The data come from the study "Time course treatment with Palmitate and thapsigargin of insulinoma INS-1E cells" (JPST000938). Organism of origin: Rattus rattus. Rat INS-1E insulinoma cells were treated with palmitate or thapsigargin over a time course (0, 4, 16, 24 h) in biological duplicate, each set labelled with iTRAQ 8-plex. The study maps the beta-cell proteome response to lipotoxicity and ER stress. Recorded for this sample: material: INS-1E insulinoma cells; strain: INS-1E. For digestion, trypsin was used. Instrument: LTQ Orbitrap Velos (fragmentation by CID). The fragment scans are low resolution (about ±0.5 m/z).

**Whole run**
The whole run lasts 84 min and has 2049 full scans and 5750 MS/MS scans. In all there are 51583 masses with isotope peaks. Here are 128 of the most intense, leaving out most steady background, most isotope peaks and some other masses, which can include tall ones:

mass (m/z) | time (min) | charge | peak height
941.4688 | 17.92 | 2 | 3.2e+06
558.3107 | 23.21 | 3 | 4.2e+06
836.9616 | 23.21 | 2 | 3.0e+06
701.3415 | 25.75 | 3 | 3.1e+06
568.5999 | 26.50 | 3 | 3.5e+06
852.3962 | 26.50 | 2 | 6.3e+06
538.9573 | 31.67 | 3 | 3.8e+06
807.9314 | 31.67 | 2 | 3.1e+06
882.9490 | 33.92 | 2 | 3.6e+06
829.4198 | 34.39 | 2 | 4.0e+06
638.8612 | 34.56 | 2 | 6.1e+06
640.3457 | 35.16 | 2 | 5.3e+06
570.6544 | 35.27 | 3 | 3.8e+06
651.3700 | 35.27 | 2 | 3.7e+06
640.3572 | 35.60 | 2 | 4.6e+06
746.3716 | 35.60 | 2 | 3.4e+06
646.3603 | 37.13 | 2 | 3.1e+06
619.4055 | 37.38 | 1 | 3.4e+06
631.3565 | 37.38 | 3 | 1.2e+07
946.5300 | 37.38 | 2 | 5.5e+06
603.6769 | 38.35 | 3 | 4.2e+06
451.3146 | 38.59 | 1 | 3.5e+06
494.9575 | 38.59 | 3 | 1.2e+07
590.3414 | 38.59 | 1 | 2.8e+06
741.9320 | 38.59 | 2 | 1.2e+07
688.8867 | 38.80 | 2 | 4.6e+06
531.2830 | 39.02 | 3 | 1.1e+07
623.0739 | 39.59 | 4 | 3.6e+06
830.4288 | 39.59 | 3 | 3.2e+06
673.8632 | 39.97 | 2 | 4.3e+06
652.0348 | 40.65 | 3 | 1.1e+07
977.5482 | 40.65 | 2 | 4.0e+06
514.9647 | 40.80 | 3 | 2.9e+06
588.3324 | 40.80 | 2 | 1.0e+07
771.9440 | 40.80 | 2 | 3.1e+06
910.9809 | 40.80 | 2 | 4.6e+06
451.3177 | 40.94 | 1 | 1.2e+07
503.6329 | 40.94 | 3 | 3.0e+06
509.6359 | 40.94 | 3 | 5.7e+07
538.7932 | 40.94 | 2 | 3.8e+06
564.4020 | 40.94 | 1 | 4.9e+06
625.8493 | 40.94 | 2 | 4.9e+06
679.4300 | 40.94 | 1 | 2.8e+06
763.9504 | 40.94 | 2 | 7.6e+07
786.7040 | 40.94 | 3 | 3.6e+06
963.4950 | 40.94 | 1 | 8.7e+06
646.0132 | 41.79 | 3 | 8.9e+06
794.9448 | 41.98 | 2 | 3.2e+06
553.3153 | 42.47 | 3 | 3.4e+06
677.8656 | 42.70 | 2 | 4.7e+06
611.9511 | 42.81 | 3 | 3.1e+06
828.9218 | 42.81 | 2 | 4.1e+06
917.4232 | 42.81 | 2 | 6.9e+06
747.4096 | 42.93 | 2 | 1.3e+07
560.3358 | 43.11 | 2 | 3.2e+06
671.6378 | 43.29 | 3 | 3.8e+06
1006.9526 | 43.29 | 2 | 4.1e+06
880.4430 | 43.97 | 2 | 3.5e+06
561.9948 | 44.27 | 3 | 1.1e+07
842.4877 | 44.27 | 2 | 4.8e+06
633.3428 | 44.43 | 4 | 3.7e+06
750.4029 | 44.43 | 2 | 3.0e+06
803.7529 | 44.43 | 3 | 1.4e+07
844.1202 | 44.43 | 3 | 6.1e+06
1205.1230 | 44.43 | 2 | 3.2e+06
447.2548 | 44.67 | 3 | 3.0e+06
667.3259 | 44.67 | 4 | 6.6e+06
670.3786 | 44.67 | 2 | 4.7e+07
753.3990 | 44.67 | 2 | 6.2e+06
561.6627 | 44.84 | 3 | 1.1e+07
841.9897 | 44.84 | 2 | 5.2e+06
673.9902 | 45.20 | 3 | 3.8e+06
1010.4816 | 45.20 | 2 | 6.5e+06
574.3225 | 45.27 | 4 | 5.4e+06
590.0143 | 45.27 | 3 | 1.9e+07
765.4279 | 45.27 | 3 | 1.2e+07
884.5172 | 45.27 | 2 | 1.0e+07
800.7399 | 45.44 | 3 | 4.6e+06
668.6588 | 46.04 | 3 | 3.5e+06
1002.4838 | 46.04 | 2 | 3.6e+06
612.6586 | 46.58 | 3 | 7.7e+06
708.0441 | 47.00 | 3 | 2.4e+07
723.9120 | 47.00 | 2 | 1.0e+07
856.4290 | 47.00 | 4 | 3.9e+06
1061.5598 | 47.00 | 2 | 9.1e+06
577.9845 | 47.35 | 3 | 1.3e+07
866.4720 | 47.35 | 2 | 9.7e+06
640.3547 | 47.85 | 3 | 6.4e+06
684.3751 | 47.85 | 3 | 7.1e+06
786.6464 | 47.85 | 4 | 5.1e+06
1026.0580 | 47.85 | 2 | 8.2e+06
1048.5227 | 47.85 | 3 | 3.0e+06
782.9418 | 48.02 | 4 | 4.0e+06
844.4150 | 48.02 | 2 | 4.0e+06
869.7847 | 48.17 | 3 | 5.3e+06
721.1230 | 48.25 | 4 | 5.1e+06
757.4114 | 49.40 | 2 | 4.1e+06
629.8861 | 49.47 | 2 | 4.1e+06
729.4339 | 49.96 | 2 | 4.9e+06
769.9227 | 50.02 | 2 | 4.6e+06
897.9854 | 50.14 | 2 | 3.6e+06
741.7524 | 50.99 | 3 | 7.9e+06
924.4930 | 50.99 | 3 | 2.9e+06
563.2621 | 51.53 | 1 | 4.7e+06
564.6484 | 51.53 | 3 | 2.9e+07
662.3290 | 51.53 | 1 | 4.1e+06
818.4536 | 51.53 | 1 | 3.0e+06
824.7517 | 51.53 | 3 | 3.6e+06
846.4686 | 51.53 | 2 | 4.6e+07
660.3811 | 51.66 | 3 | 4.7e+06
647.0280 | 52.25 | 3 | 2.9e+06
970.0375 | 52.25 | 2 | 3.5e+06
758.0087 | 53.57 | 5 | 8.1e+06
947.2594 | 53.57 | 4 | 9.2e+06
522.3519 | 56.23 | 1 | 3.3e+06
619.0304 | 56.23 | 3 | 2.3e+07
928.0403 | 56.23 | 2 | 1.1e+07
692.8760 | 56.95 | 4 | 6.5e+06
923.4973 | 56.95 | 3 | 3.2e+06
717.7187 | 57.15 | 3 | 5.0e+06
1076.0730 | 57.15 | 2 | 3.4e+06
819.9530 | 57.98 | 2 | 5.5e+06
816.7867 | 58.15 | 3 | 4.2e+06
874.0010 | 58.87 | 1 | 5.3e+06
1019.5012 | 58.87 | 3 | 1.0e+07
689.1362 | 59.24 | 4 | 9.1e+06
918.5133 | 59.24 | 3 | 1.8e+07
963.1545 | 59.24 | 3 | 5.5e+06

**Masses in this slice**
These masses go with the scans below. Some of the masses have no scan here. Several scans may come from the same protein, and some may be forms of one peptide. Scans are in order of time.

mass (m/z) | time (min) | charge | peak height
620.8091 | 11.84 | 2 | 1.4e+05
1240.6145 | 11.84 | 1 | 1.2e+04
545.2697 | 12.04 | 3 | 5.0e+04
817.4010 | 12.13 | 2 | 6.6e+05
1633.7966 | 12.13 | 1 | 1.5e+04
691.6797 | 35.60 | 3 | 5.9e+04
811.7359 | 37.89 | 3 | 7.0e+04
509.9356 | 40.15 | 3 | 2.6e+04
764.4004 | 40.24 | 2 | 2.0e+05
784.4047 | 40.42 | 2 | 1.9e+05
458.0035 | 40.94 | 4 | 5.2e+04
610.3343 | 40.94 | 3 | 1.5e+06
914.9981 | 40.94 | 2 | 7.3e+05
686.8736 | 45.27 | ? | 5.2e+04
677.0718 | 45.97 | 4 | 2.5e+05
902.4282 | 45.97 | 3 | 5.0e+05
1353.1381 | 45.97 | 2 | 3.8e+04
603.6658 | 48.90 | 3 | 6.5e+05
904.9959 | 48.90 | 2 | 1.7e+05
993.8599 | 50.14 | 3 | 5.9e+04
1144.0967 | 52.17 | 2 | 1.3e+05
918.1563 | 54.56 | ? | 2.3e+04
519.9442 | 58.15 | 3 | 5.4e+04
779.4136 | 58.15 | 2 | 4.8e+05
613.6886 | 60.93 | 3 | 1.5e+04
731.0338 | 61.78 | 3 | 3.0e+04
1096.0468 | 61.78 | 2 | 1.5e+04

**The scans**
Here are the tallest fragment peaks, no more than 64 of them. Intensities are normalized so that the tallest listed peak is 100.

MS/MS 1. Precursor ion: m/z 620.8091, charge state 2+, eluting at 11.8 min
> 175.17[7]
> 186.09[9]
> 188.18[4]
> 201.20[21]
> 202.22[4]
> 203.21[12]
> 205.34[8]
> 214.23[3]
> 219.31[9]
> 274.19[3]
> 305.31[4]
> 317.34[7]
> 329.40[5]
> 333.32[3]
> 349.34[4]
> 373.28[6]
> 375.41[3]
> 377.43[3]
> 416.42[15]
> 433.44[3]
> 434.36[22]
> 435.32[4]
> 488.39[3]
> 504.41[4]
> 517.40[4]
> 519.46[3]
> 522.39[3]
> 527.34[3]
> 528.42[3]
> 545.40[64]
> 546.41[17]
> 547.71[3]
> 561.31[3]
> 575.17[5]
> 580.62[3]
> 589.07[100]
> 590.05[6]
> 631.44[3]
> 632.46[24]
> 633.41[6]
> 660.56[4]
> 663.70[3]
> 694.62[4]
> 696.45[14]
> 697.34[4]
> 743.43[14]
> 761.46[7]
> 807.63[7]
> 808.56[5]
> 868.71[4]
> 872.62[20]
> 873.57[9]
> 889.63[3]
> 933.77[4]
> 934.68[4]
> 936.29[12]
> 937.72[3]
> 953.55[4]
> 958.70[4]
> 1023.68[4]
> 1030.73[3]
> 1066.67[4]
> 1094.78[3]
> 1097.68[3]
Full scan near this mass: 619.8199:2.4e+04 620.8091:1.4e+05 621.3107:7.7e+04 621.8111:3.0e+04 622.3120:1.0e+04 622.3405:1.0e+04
Assignment: [iTRAQ8plex]-EM[Oxidation]DEQIR - 0.99
Identified fragments:
- y1, 175.17
- y3, 416.42
- b1, 434.36
- b1 iso1, 435.32
- y4-18, 527.34
- y4, 545.40
- y4 iso1, 546.41
- y5, 660.56
- b3, 696.45
- b3 iso1, 697.34
- b5, 953.55
- b6, 1066.67

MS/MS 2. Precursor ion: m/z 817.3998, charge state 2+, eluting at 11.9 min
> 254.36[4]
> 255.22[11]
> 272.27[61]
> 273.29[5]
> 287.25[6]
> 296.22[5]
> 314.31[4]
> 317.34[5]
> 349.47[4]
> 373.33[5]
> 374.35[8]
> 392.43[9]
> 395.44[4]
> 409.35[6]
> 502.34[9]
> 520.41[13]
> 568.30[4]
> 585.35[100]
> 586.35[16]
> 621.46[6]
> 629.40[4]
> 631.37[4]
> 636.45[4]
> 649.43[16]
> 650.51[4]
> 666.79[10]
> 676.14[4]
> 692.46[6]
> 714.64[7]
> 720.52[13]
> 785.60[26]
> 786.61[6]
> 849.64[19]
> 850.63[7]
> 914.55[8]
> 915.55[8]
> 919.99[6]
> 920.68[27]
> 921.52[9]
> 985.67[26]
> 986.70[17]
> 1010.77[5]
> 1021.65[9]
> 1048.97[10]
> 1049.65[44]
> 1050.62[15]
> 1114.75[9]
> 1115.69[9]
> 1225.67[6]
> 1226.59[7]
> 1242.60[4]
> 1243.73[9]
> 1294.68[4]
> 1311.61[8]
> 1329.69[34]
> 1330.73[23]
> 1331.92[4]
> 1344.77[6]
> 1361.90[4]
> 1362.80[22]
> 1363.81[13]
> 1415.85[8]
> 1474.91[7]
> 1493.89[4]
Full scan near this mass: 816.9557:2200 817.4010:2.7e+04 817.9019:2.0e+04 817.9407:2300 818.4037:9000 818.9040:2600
Assignment: [iTRAQ8plex]-SQEAEAEPSEPR - 0.99
Identified fragments:
- y2-18, 254.36
- y2-17, 255.22
- y2, 272.27
- b1, 392.43
- b2-18, 502.34
- b2, 520.41
- y5-17, 568.30
- y5, 585.35
- y5 iso1, 586.35
- a3, 621.46
- b3-18, 631.37
- b3, 649.43
- b3 iso1, 650.51
- a4, 692.46
- b4, 720.52
- y7, 785.60
- y7 iso1, 786.61
- b5, 849.64
- b5 iso1, 850.63
- y8, 914.55
- b6, 920.68
- b6 iso1, 921.52
- y9, 985.67
- y9 iso1, 986.70
- a7, 1021.65
- b7, 1049.65
- b7 iso1, 1050.62
- y10, 1114.75
- y11-17, 1225.67
- y11, 1242.60
- b10-18, 1344.77
- b10, 1362.80
- b10 iso1, 1363.81

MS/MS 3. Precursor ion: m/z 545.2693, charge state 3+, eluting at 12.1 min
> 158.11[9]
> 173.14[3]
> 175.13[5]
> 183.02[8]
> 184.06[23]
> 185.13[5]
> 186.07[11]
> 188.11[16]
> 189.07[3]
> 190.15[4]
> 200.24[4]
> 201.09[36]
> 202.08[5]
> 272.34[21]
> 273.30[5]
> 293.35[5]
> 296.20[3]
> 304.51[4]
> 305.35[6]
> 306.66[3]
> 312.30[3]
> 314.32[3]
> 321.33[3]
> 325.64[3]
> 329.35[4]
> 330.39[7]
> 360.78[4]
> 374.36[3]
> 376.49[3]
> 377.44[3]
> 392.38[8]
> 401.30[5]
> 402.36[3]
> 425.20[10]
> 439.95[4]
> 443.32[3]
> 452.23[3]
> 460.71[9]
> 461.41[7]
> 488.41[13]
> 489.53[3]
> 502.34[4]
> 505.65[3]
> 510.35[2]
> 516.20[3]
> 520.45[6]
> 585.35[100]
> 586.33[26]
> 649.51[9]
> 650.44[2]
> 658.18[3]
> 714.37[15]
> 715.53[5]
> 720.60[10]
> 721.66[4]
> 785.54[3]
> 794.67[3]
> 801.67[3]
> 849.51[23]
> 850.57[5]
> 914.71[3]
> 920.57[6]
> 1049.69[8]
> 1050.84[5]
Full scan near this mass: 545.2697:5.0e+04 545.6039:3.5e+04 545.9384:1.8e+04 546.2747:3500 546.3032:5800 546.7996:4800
Same neutral mass as scan 2, in a different charge state and at about the same time. The peaks in common include scan 2's b3, b4, b5, b6, b7, y2, y5 and y7.
Assignment: [iTRAQ8plex]-SQEAEAEPSEPR - 0.99
Identified fragments:
- y3^2, 201.09
- y2, 272.34
- b1, 392.38
- y3, 401.30
- b6^2, 460.71
- y4, 488.41
- y4 iso1, 489.53
- b2, 520.45
- y5, 585.35
- y5 iso1, 586.33
- b3, 649.51
- b3 iso1, 650.44
- y6, 714.37
- y6 iso1, 715.53
- b4, 720.60
- b4 iso1, 721.66
- y7, 785.54
- b5, 849.51
- b5 iso1, 850.57
- b6, 920.57
- b7, 1049.69
- b7 iso1, 1050.84

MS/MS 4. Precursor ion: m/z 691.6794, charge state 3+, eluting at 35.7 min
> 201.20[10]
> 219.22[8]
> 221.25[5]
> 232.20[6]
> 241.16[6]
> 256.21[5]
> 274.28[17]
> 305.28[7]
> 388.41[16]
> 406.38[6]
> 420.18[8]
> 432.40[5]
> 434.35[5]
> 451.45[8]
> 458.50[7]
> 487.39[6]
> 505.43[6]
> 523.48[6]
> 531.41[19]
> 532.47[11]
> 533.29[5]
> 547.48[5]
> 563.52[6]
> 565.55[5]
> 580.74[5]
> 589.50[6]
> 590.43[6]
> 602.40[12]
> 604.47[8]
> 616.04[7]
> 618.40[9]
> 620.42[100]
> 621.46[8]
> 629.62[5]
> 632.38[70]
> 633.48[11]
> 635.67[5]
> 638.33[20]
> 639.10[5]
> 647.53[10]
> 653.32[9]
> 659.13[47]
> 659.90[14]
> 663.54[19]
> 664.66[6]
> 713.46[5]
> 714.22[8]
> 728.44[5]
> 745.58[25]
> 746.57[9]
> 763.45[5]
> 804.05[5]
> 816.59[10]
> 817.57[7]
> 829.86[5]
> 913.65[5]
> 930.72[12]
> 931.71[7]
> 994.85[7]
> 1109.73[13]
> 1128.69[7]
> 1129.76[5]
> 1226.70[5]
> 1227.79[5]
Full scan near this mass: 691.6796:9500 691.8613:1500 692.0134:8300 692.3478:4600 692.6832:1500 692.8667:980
Assignment: not identified

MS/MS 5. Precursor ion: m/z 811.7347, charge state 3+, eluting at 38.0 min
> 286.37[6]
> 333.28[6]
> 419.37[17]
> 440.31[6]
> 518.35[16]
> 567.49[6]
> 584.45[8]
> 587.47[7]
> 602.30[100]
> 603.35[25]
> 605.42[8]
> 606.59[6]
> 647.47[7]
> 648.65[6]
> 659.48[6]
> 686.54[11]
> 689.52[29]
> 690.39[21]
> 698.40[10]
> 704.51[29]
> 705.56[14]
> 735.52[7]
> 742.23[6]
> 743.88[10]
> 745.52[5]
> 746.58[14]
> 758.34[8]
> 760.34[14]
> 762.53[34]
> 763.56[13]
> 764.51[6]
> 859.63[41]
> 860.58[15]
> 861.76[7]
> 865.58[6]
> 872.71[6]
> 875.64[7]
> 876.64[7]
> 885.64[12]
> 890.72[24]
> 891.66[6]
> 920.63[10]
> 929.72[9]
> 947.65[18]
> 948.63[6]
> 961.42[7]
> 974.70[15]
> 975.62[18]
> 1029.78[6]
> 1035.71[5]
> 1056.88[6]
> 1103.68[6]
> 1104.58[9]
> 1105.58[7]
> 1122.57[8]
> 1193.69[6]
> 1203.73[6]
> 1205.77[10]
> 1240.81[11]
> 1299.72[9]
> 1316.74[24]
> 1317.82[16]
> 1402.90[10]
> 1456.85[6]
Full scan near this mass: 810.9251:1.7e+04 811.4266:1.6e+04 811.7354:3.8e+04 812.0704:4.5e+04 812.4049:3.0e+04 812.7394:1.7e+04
Assignment: [iTRAQ8plex]-AAASVVSGPPVASDC[Carbamidomethyl]ASPGDSAR - 0.99
Identified fragments:
- y3, 333.28
- a2, 419.37
- b3, 518.35
- y6-18, 584.45
- b4-18, 587.47
- y6, 602.30
- y6 iso1, 603.35
- b4, 605.42
- b5-18 or y14-18^2, 686.54
- y7, 689.52
- b5, 704.51
- b5 iso1, 705.56
- y15^2, 743.88
- y8, 760.34
- y18^2, 865.58
- b7-18, 872.71
- b7, 890.72
- b7 iso1, 891.66
- y9, 920.63
- b8-18, 929.72
- b8, 947.65
- b8 iso1, 948.63
- y22^2, 1029.78
- y11, 1122.57
- y12, 1193.69
- b11, 1240.81

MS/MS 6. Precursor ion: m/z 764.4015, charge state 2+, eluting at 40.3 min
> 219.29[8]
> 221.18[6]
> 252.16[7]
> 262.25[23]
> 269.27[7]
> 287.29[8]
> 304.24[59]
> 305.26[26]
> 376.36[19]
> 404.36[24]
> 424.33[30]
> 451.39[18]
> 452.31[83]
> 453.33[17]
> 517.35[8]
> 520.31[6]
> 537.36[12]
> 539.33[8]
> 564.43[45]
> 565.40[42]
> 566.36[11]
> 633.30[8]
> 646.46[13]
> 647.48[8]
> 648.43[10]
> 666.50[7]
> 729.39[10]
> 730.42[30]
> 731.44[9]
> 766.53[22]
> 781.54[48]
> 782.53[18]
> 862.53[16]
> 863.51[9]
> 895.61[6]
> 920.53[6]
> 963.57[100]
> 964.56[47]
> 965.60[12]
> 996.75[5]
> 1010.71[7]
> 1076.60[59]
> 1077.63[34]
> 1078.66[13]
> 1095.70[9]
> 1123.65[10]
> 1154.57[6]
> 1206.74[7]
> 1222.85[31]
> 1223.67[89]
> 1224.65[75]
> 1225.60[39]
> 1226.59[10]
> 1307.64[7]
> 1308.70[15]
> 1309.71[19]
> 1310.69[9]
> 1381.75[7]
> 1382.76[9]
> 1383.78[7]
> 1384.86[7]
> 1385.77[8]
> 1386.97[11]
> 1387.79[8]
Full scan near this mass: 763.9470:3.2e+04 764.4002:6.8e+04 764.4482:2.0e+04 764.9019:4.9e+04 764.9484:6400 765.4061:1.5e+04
Assignment: [iTRAQ8plex]-FITDNTVEER - 0.99
Identified fragments:
- y2-17, 287.29
- y2, 304.24
- a1, 424.33
- b1, 452.31
- b1 iso1, 453.33
- a2, 537.36
- y5, 633.30
- b3-18, 648.43
- b3, 666.50
- y6-18, 729.39
- y6-17, 730.42
- y6-17 iso1, 731.44
- b4, 781.54
- b4 iso1, 782.53
- y7, 862.53
- y7 iso1, 863.51
- b5, 895.61
- y8, 963.57
- y8 iso1, 964.56
- b6, 996.75
- y9, 1076.60
- y9 iso1, 1077.63
- b7, 1095.70
- b8-18, 1206.74

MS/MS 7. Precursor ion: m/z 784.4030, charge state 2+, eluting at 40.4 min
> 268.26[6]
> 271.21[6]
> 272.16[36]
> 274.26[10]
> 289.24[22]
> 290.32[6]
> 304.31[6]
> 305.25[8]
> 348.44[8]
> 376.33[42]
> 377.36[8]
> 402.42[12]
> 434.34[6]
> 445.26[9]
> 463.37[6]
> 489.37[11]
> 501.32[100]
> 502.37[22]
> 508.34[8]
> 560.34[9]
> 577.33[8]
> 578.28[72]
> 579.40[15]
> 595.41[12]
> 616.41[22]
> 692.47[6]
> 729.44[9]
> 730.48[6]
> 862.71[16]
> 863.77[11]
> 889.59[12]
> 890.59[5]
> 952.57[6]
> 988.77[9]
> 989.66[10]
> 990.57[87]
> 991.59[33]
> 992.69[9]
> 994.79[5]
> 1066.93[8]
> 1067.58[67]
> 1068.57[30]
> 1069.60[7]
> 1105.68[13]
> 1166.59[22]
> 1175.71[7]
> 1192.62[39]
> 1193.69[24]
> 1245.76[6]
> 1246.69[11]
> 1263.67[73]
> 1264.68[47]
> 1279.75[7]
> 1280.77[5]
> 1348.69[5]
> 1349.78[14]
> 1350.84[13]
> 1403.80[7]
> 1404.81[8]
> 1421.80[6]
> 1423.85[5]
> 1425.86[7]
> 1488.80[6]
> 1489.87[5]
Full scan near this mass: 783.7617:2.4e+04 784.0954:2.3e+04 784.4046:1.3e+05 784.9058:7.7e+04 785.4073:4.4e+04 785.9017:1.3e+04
Assignment: [iTRAQ8plex]-ASDTC[Carbamidomethyl]LDVIGGR - 0.99
Identified fragments:
- y3-18, 271.21
- y3-17, 272.16
- y3, 289.24
- a1, 348.44
- b1, 376.33
- b1 iso1, 377.36
- y4, 402.42
- b2-18 or y8^2, 445.26
- b2, 463.37
- y5, 501.32
- y5 iso1, 502.37
- b3-18, 560.34
- b3, 578.28
- b3 iso1, 579.40
- y6, 616.41
- y7, 729.44
- y8, 889.59
- y8 iso1, 890.59
- b6, 952.57
- y9, 990.57
- y9 iso1, 991.59
- b7, 1067.58
- b7 iso1, 1068.57
- y10, 1105.68
- b8, 1166.59
- y11-17, 1175.71
- y11, 1192.62
- y11 iso1, 1193.69
- b9, 1279.75
- b9 iso1, 1280.77

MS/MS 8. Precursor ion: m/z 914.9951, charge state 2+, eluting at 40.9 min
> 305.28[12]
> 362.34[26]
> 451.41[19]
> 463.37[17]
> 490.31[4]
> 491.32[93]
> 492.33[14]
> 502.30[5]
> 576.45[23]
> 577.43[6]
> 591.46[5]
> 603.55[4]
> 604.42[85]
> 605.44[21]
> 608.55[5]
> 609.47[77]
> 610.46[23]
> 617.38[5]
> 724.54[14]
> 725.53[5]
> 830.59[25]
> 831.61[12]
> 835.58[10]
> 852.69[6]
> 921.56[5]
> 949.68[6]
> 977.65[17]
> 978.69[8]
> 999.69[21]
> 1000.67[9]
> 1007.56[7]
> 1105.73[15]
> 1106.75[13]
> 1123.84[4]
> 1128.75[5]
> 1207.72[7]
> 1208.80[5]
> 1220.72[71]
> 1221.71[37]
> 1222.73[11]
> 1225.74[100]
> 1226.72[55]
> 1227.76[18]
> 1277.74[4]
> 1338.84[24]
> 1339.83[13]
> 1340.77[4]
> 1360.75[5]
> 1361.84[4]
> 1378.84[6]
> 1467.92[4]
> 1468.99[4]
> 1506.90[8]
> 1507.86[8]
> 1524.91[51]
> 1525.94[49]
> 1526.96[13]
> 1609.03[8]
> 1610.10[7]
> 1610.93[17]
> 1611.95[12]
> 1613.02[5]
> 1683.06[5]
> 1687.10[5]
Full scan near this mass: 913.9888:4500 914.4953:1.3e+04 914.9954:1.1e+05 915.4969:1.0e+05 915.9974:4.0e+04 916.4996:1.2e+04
Assignment: [iTRAQ8plex]-GELPEFQDGTK[iTRAQ8plex] - 0.99
Identified fragments:
- b1, 362.34
- y1, 451.41
- a2, 463.37
- b2, 491.32
- b2 iso1, 492.33
- a3, 576.45
- y3-18, 591.46
- b3, 604.42
- b3 iso1, 605.44
- y3, 609.47
- y3 iso1, 610.46
- y4, 724.54
- y4 iso1, 725.53
- b5, 830.59
- b5 iso1, 831.61
- y5-17, 835.58
- y5, 852.69
- a6, 949.68
- b6, 977.65
- b6 iso1, 978.69
- y6, 999.69
- y6 iso1, 1000.67
- b7, 1105.73
- b7 iso1, 1106.75
- y7, 1128.75
- y8-18, 1207.72
- b8, 1220.72
- b8 iso1, 1221.71
- y8, 1225.74
- y8 iso1, 1226.72
- b9, 1277.74
- y9, 1338.84
- y9 iso1, 1339.83
- b10-18, 1360.75
- b10, 1378.84
- y10, 1467.92
- y10 iso1, 1468.99

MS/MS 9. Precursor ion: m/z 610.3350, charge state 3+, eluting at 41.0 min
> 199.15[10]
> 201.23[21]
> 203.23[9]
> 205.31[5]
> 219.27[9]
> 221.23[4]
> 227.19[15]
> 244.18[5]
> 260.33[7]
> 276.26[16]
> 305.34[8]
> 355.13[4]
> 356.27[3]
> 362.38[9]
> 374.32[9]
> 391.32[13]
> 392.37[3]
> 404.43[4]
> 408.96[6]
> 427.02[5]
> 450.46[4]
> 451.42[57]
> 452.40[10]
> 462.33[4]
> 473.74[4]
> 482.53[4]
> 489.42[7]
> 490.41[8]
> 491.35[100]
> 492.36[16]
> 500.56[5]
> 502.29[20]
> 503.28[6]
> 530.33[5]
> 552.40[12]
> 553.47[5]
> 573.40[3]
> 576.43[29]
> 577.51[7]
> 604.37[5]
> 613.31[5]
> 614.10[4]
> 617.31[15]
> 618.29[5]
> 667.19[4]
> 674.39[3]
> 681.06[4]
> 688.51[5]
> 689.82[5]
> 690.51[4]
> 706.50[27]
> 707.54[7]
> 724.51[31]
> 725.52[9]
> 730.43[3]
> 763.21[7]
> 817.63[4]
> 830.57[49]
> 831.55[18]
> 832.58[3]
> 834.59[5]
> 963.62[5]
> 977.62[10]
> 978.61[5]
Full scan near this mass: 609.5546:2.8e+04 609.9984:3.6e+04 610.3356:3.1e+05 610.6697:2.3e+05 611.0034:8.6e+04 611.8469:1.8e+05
The same neutral mass as scan 8, at another charge and at about the same time. Recurring here: scan 8's b1, b2, b5, b6, y1 and y4.
Assignment: [iTRAQ8plex]-GELPEFQDGTK[iTRAQ8plex] - 0.99
Identified fragments:
- b1, 362.38
- y5^2, 427.02
- y1, 451.42
- y1 iso1, 452.40
- b6^2, 489.42
- b2, 491.35
- b2 iso1, 492.36
- y6^2, 500.56
- y2, 552.40
- a3, 576.43
- y4-18, 706.50
- y4, 724.51
- y4 iso1, 725.52
- b5, 830.57
- b5 iso1, 831.55
- y5-18, 834.59
- b6, 977.62
- b6 iso1, 978.61

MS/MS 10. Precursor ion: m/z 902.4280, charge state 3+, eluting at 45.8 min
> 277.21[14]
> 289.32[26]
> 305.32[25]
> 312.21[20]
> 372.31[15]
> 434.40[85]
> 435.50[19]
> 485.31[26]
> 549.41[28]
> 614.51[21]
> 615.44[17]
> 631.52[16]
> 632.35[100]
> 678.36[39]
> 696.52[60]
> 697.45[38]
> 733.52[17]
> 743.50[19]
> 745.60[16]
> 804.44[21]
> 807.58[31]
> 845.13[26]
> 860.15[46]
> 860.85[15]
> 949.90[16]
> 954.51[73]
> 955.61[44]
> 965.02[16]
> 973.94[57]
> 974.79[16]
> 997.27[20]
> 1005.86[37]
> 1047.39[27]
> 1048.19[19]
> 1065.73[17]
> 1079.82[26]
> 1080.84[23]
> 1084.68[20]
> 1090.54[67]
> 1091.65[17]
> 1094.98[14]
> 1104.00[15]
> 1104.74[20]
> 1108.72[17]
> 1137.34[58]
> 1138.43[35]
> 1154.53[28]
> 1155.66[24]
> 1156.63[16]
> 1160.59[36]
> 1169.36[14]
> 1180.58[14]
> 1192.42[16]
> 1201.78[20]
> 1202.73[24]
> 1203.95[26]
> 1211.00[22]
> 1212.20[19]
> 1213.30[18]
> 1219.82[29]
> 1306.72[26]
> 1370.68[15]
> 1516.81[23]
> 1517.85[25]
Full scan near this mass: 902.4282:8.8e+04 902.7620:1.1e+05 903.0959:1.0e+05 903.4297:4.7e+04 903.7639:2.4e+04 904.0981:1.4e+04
Assignment: [iTRAQ8plex]-EM[Oxidation]DTARTPLSEAEFEEIM[Oxidation]NR - 0.90
Identified fragments:
- y2, 289.32
- b1, 434.40
- b1 iso1, 435.50
- y4, 549.41
- y5, 678.36
- b3, 696.52
- y6, 807.58
- y7, 954.51
- y7 iso1, 955.61
- y17^2, 1005.86
- b7-17, 1108.72
- y9, 1154.53
- y9 iso1, 1155.66
- y11, 1370.68

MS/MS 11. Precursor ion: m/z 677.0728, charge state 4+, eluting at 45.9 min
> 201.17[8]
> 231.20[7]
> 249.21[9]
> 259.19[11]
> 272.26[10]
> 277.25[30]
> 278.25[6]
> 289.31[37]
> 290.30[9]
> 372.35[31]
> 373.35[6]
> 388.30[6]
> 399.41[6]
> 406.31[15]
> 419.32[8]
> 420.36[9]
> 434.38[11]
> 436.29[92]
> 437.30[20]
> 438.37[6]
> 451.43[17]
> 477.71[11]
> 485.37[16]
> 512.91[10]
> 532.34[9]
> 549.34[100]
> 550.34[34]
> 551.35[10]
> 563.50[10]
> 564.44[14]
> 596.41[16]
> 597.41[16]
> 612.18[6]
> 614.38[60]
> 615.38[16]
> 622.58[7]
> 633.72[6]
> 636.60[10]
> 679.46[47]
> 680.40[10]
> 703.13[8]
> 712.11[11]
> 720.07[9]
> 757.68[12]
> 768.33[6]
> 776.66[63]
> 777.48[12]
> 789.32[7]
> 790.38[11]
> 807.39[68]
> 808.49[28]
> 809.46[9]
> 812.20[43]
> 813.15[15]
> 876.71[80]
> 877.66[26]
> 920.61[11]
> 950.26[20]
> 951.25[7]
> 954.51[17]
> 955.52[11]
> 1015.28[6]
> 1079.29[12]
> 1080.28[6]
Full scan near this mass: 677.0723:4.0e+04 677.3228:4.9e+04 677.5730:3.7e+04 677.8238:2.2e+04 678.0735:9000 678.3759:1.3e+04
Same neutral mass as scan 10, in a different charge state and at about the same time. The peaks in common include that scan's b1, y2, y4, y6 and y7.
Assignment: [iTRAQ8plex]-EM[Oxidation]DTARTPLSEAEFEEIM[Oxidation]NR - 0.99
Identified fragments:
- y2, 289.31
- a1, 406.31
- b1, 434.38
- y3, 436.29
- y3 iso1, 437.30
- b6^2, 512.91
- y4-17, 532.34
- y4, 549.34
- y4 iso1, 550.34
- b7^2, 563.50
- b10^2, 712.11
- b11^2, 776.66
- y6-17, 790.38
- y6, 807.39
- y6 iso1, 808.49
- b12^2, 812.20
- b13^2, 876.71
- b14^2, 950.26
- y7, 954.51
- y7 iso1, 955.52
- b16^2, 1079.29

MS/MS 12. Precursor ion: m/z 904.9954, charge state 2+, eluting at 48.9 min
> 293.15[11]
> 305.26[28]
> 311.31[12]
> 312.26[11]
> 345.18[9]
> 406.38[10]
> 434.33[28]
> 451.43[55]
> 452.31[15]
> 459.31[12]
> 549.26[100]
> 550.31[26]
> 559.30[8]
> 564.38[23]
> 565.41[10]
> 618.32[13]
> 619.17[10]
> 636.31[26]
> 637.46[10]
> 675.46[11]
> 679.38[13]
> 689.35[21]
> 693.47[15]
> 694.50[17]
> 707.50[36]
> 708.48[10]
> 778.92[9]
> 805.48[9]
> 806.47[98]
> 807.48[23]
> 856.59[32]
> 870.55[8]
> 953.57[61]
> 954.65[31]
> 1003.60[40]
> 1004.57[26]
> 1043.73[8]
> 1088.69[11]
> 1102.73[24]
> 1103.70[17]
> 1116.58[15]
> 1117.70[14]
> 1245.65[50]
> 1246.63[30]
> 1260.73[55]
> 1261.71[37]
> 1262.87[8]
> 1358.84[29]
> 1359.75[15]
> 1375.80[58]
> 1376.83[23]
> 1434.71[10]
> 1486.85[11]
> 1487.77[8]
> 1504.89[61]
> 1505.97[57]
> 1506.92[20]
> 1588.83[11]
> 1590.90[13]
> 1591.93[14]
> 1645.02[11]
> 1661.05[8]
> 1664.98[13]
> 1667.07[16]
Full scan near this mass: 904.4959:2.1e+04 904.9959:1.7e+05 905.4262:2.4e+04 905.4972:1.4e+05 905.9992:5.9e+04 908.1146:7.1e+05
Assignment: [iTRAQ8plex]-EDSAVFYELK[iTRAQ8plex] - 0.99
Identified fragments:
- a1, 406.38
- b1, 434.33
- y1, 451.43
- y1 iso1, 452.31
- b2, 549.26
- b2 iso1, 550.31
- y2, 564.38
- y2 iso1, 565.41
- b3-18, 618.32
- b3, 636.31
- b3 iso1, 637.46
- y3-18, 675.46
- a4, 679.38
- b4-18, 689.35
- y3, 693.47
- b4, 707.50
- b4 iso1, 708.48
- b5, 806.47
- b5 iso1, 807.48
- y4, 856.59
- b6, 953.57
- b6 iso1, 954.65
- y5, 1003.60
- y5 iso1, 1004.57
- y6, 1102.73
- y6 iso1, 1103.70
- b7, 1116.58
- b8, 1245.65
- b8 iso1, 1246.63
- y8, 1260.73
- y8 iso1, 1261.71
- b9 or y9-17, 1358.84
- y9, 1375.80
- y9 iso1, 1376.83

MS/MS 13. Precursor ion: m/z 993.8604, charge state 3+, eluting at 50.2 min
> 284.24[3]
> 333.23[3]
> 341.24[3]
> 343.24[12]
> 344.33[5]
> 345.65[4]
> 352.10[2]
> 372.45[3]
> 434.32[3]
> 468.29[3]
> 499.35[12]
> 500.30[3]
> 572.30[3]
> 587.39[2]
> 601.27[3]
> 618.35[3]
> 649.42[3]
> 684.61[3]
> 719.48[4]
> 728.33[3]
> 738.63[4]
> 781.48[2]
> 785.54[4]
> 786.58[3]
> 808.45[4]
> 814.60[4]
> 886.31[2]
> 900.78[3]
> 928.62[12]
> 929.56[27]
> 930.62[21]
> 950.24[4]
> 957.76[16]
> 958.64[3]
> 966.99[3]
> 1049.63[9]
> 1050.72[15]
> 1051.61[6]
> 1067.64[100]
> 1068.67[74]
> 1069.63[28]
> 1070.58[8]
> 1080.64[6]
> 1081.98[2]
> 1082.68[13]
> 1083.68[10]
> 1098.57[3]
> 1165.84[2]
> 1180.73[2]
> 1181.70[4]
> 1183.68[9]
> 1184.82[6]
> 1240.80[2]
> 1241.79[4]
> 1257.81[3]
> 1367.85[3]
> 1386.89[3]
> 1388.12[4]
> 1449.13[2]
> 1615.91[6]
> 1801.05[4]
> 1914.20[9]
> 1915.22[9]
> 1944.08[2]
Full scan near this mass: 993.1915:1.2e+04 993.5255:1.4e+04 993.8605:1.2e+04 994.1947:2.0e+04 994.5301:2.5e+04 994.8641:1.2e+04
Assignment: [iTRAQ8plex]-AC[Carbamidomethyl]LLGM[Oxidation]GGTSSLQALESRTQVPRAR - 0.45
Identified fragments:
- y4, 499.35
- y4 iso1, 500.30
- b3, 649.42
- b8, 1080.64
- b23^2, 1367.85

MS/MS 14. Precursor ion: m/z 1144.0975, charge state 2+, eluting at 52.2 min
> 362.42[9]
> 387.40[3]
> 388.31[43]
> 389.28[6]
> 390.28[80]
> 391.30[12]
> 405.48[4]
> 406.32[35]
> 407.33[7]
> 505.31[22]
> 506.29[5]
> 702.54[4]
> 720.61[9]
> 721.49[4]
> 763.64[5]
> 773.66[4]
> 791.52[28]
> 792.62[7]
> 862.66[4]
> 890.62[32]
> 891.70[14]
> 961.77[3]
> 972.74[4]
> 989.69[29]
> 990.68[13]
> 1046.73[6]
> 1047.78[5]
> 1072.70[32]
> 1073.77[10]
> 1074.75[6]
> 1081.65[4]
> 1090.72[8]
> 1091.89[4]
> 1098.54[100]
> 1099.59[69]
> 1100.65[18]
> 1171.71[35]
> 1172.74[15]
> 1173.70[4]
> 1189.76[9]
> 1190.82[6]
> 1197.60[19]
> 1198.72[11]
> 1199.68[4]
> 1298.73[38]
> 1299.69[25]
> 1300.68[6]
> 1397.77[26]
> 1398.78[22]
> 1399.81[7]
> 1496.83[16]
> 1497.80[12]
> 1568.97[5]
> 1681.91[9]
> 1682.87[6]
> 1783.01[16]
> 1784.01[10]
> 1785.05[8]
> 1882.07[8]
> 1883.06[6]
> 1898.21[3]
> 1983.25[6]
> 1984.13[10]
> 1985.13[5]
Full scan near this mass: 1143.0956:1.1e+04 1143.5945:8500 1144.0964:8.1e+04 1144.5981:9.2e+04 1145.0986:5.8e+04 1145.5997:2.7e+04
Assignment: [iTRAQ8plex]-TVTNAVVTVPAYFN[Deamidated]DSQR - 0.75 / [iTRAQ8plex]-TVTNAVVTVPAYFNDSQ[Deamidated]R - 0.10
Positional isomers that this scan does not fully resolve.
Identified fragments (first sequence):
- y3, 390.28
- y3 iso1, 391.30
- b1, 406.32
- b1 iso1, 407.33
- y4 or b2, 505.31
- b4-18, 702.54
- b4, 720.61
- b4 iso1, 721.49
- a5, 763.64
- b5-18, 773.66
- b5, 791.52
- b5 iso1, 792.62
- a6, 862.66
- b6, 890.62
- b6 iso1, 891.70
- a7, 961.77
- b7-17, 972.74
- b7, 989.69
- b7 iso1, 990.68
- b8-18, 1072.70
- y9-17, 1081.65
- b8, 1090.72
- b8 iso1, 1091.89
- y9, 1098.54
- y9 iso1, 1099.59
- b9-18, 1171.71
- b9, 1189.76
- b9 iso1, 1190.82
- y10, 1197.60
- y10 iso1, 1198.72
- y11, 1298.73
- y11 iso1, 1299.69
- y12, 1397.77
- y12 iso1, 1398.78
- y13, 1496.83
- y13 iso1, 1497.80
- y15, 1681.91
- y15 iso1, 1682.87
- b14 or y16, 1783.01
- y17, 1882.07
- y17 iso1, 1883.06
- b15, 1898.21
- b16, 1985.13

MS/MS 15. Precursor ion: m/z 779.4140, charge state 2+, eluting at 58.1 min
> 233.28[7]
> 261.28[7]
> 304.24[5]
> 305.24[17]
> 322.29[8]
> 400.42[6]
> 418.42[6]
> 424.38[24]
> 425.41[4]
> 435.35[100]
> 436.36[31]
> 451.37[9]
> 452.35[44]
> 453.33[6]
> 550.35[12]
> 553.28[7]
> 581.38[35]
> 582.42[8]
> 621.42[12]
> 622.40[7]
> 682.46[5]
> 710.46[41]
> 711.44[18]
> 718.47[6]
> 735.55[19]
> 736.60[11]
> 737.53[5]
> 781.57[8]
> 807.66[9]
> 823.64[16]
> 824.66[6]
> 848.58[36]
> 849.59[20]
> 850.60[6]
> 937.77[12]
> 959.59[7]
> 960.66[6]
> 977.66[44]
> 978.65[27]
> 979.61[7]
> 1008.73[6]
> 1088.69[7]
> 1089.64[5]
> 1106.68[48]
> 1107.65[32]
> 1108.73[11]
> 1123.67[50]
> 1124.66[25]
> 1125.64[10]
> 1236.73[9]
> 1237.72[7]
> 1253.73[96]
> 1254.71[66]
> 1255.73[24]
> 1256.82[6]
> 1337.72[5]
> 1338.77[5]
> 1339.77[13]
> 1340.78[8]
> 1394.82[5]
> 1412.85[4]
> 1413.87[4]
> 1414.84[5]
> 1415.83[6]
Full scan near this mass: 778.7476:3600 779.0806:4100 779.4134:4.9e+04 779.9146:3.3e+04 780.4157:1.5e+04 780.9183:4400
Assignment: [iTRAQ8plex]-FEELNADLFR - 0.99
Identified fragments:
- y2-18, 304.24
- y2-17, 305.24
- y2, 322.29
- y3-17, 418.42
- a1, 424.38
- y3, 435.35
- y3 iso1, 436.36
- b1, 452.35
- b1 iso1, 453.33
- y4, 550.35
- b2, 581.38
- b2 iso1, 582.42
- y5, 621.42
- a3, 682.46
- b3, 710.46
- b3 iso1, 711.44
- y6-17, 718.47
- y6, 735.55
- y6 iso1, 736.60
- b4, 823.64
- b4 iso1, 824.66
- y7, 848.58
- y7 iso1, 849.59
- b5, 937.77
- y8-18, 959.59
- y8, 977.66
- y8 iso1, 978.65
- b6, 1008.73
- y9-18, 1088.69
- y9, 1106.68
- y9 iso1, 1107.65
- b7, 1123.67
- b7 iso1, 1124.66
- b8, 1236.73
- b8 iso1, 1237.72

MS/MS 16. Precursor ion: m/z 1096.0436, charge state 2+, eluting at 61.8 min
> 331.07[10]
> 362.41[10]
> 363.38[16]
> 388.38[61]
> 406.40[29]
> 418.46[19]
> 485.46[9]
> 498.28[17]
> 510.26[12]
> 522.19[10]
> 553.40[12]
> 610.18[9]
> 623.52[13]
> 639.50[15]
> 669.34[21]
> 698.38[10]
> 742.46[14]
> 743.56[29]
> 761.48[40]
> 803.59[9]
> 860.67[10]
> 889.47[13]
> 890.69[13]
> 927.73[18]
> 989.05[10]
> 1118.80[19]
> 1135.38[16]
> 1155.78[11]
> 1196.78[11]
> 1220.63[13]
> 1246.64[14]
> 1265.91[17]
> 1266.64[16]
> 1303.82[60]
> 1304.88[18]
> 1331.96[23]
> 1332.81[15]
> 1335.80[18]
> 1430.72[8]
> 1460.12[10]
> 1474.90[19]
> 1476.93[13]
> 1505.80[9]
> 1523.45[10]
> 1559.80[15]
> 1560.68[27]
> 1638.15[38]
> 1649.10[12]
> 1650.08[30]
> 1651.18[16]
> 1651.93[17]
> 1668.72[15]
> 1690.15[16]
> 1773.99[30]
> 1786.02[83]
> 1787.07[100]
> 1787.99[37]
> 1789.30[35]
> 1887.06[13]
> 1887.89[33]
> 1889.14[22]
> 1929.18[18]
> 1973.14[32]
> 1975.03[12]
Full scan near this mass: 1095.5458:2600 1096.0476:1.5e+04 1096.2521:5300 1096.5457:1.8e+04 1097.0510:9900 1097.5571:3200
Assignment: [iTRAQ8plex]-TPEEVIEYSAVFW[Dioxidation]ER - 0.90
Identified fragments:
- b1, 406.40
- b2-18, 485.46
- y3, 522.19
- y9^2, 610.18
- y4, 669.34
- b4-18, 743.56
- b4, 761.48
- b5, 860.67
- b8, 1265.91
- y10, 1331.96
- y10 iso1, 1332.81
- y11, 1430.72
- y12, 1559.80
- y14, 1786.02
- y14 iso1, 1787.07
- b13, 1887.89

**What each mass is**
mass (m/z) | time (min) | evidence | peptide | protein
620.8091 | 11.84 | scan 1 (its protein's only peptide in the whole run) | [iTRAQ8plex]-EM[Oxidation]DEQIR | Tpm3 (rests on one peptide)
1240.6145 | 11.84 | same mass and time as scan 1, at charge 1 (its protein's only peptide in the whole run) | [iTRAQ8plex]-EM[Oxidation]DEQIR | Tpm3 (rests on one peptide)
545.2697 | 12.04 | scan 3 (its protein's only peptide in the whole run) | [iTRAQ8plex]-SQEAEAEPSEPR | Manbal (rests on one peptide)
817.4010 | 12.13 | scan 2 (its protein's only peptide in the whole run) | [iTRAQ8plex]-SQEAEAEPSEPR | Manbal (rests on one peptide)
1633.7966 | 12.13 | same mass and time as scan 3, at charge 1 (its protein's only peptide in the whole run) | [iTRAQ8plex]-SQEAEAEPSEPR | Manbal (rests on one peptide)
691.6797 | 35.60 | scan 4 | unlabelled | -
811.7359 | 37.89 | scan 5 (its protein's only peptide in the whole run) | [iTRAQ8plex]-AAASVVSGPPVASDC[Carbamidomethyl]ASPGDSAR | Caskin1 (rests on one peptide)
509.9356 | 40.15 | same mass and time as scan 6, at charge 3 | [iTRAQ8plex]-FITDNTVEER | Smarca5
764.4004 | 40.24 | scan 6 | [iTRAQ8plex]-FITDNTVEER | Smarca5
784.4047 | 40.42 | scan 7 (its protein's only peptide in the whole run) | [iTRAQ8plex]-ASDTC[Carbamidomethyl]LDVIGGR | Crybg3 (rests on one peptide)
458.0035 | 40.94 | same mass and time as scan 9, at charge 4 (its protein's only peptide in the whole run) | [iTRAQ8plex]-GELPEFQDGTK[iTRAQ8plex] | Aip (rests on one peptide)
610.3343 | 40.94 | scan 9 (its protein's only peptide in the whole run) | [iTRAQ8plex]-GELPEFQDGTK[iTRAQ8plex] | Aip (rests on one peptide)
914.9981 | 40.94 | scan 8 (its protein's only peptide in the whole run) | [iTRAQ8plex]-GELPEFQDGTK[iTRAQ8plex] | Aip (rests on one peptide)
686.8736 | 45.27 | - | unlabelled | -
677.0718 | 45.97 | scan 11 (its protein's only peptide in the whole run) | [iTRAQ8plex]-EM[Oxidation]DTARTPLSEAEFEEIM[Oxidation]NR | Cpsf6 (rests on one peptide)
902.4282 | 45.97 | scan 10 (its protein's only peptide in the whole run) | [iTRAQ8plex]-EM[Oxidation]DTARTPLSEAEFEEIM[Oxidation]NR | Cpsf6 (rests on one peptide)
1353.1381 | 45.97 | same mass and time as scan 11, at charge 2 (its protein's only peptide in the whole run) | [iTRAQ8plex]-EM[Oxidation]DTARTPLSEAEFEEIM[Oxidation]NR | Cpsf6 (rests on one peptide)
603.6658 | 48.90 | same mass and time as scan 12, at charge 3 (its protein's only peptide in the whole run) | [iTRAQ8plex]-EDSAVFYELK[iTRAQ8plex] | Ddx23 (rests on one peptide)
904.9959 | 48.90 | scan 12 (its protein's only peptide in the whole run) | [iTRAQ8plex]-EDSAVFYELK[iTRAQ8plex] | Ddx23 (rests on one peptide)
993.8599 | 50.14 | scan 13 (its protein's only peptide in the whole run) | [iTRAQ8plex]-AC[Carbamidomethyl]LLGM[Oxidation]GGTSSLQALESRTQVPRAR (only a guess) | Etfdh, if the peptide is right (rests on one peptide)
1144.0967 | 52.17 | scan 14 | [iTRAQ8plex]-TVTNAVVTVPAYFN[Deamidated]DSQR (site uncertain) | Hspa8
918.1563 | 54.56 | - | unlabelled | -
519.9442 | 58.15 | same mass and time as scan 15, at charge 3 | [iTRAQ8plex]-FEELNADLFR | Hspa8 (or a close relative)
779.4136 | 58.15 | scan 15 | [iTRAQ8plex]-FEELNADLFR | Hspa8 (or a close relative)
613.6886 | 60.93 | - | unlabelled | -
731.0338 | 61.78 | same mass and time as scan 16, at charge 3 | [iTRAQ8plex]-TPEEVIEYSAVFW[Dioxidation]ER | Smarca5
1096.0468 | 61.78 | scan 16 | [iTRAQ8plex]-TPEEVIEYSAVFW[Dioxidation]ER | Smarca5

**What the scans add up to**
- Scans 6 and 16: 2 peptides of SWI/SNF related, matrix associated, actin dependent regulator of chromatin, subfamily a, member 5 (Smarca5, A0A8I5ZQQ5, Rattus norvegicus). These scans cover residues 606-615 and 875-889 of its 1051 residues.
- Scans 14 and 15: 2 peptides of Heat shock cognate 71 kDa protein (Hspa8, P63018, Rattus norvegicus). These scans cover residues 138-155 and 302-311 of its 646 residues. 1 of the peptides could also come from a close relative.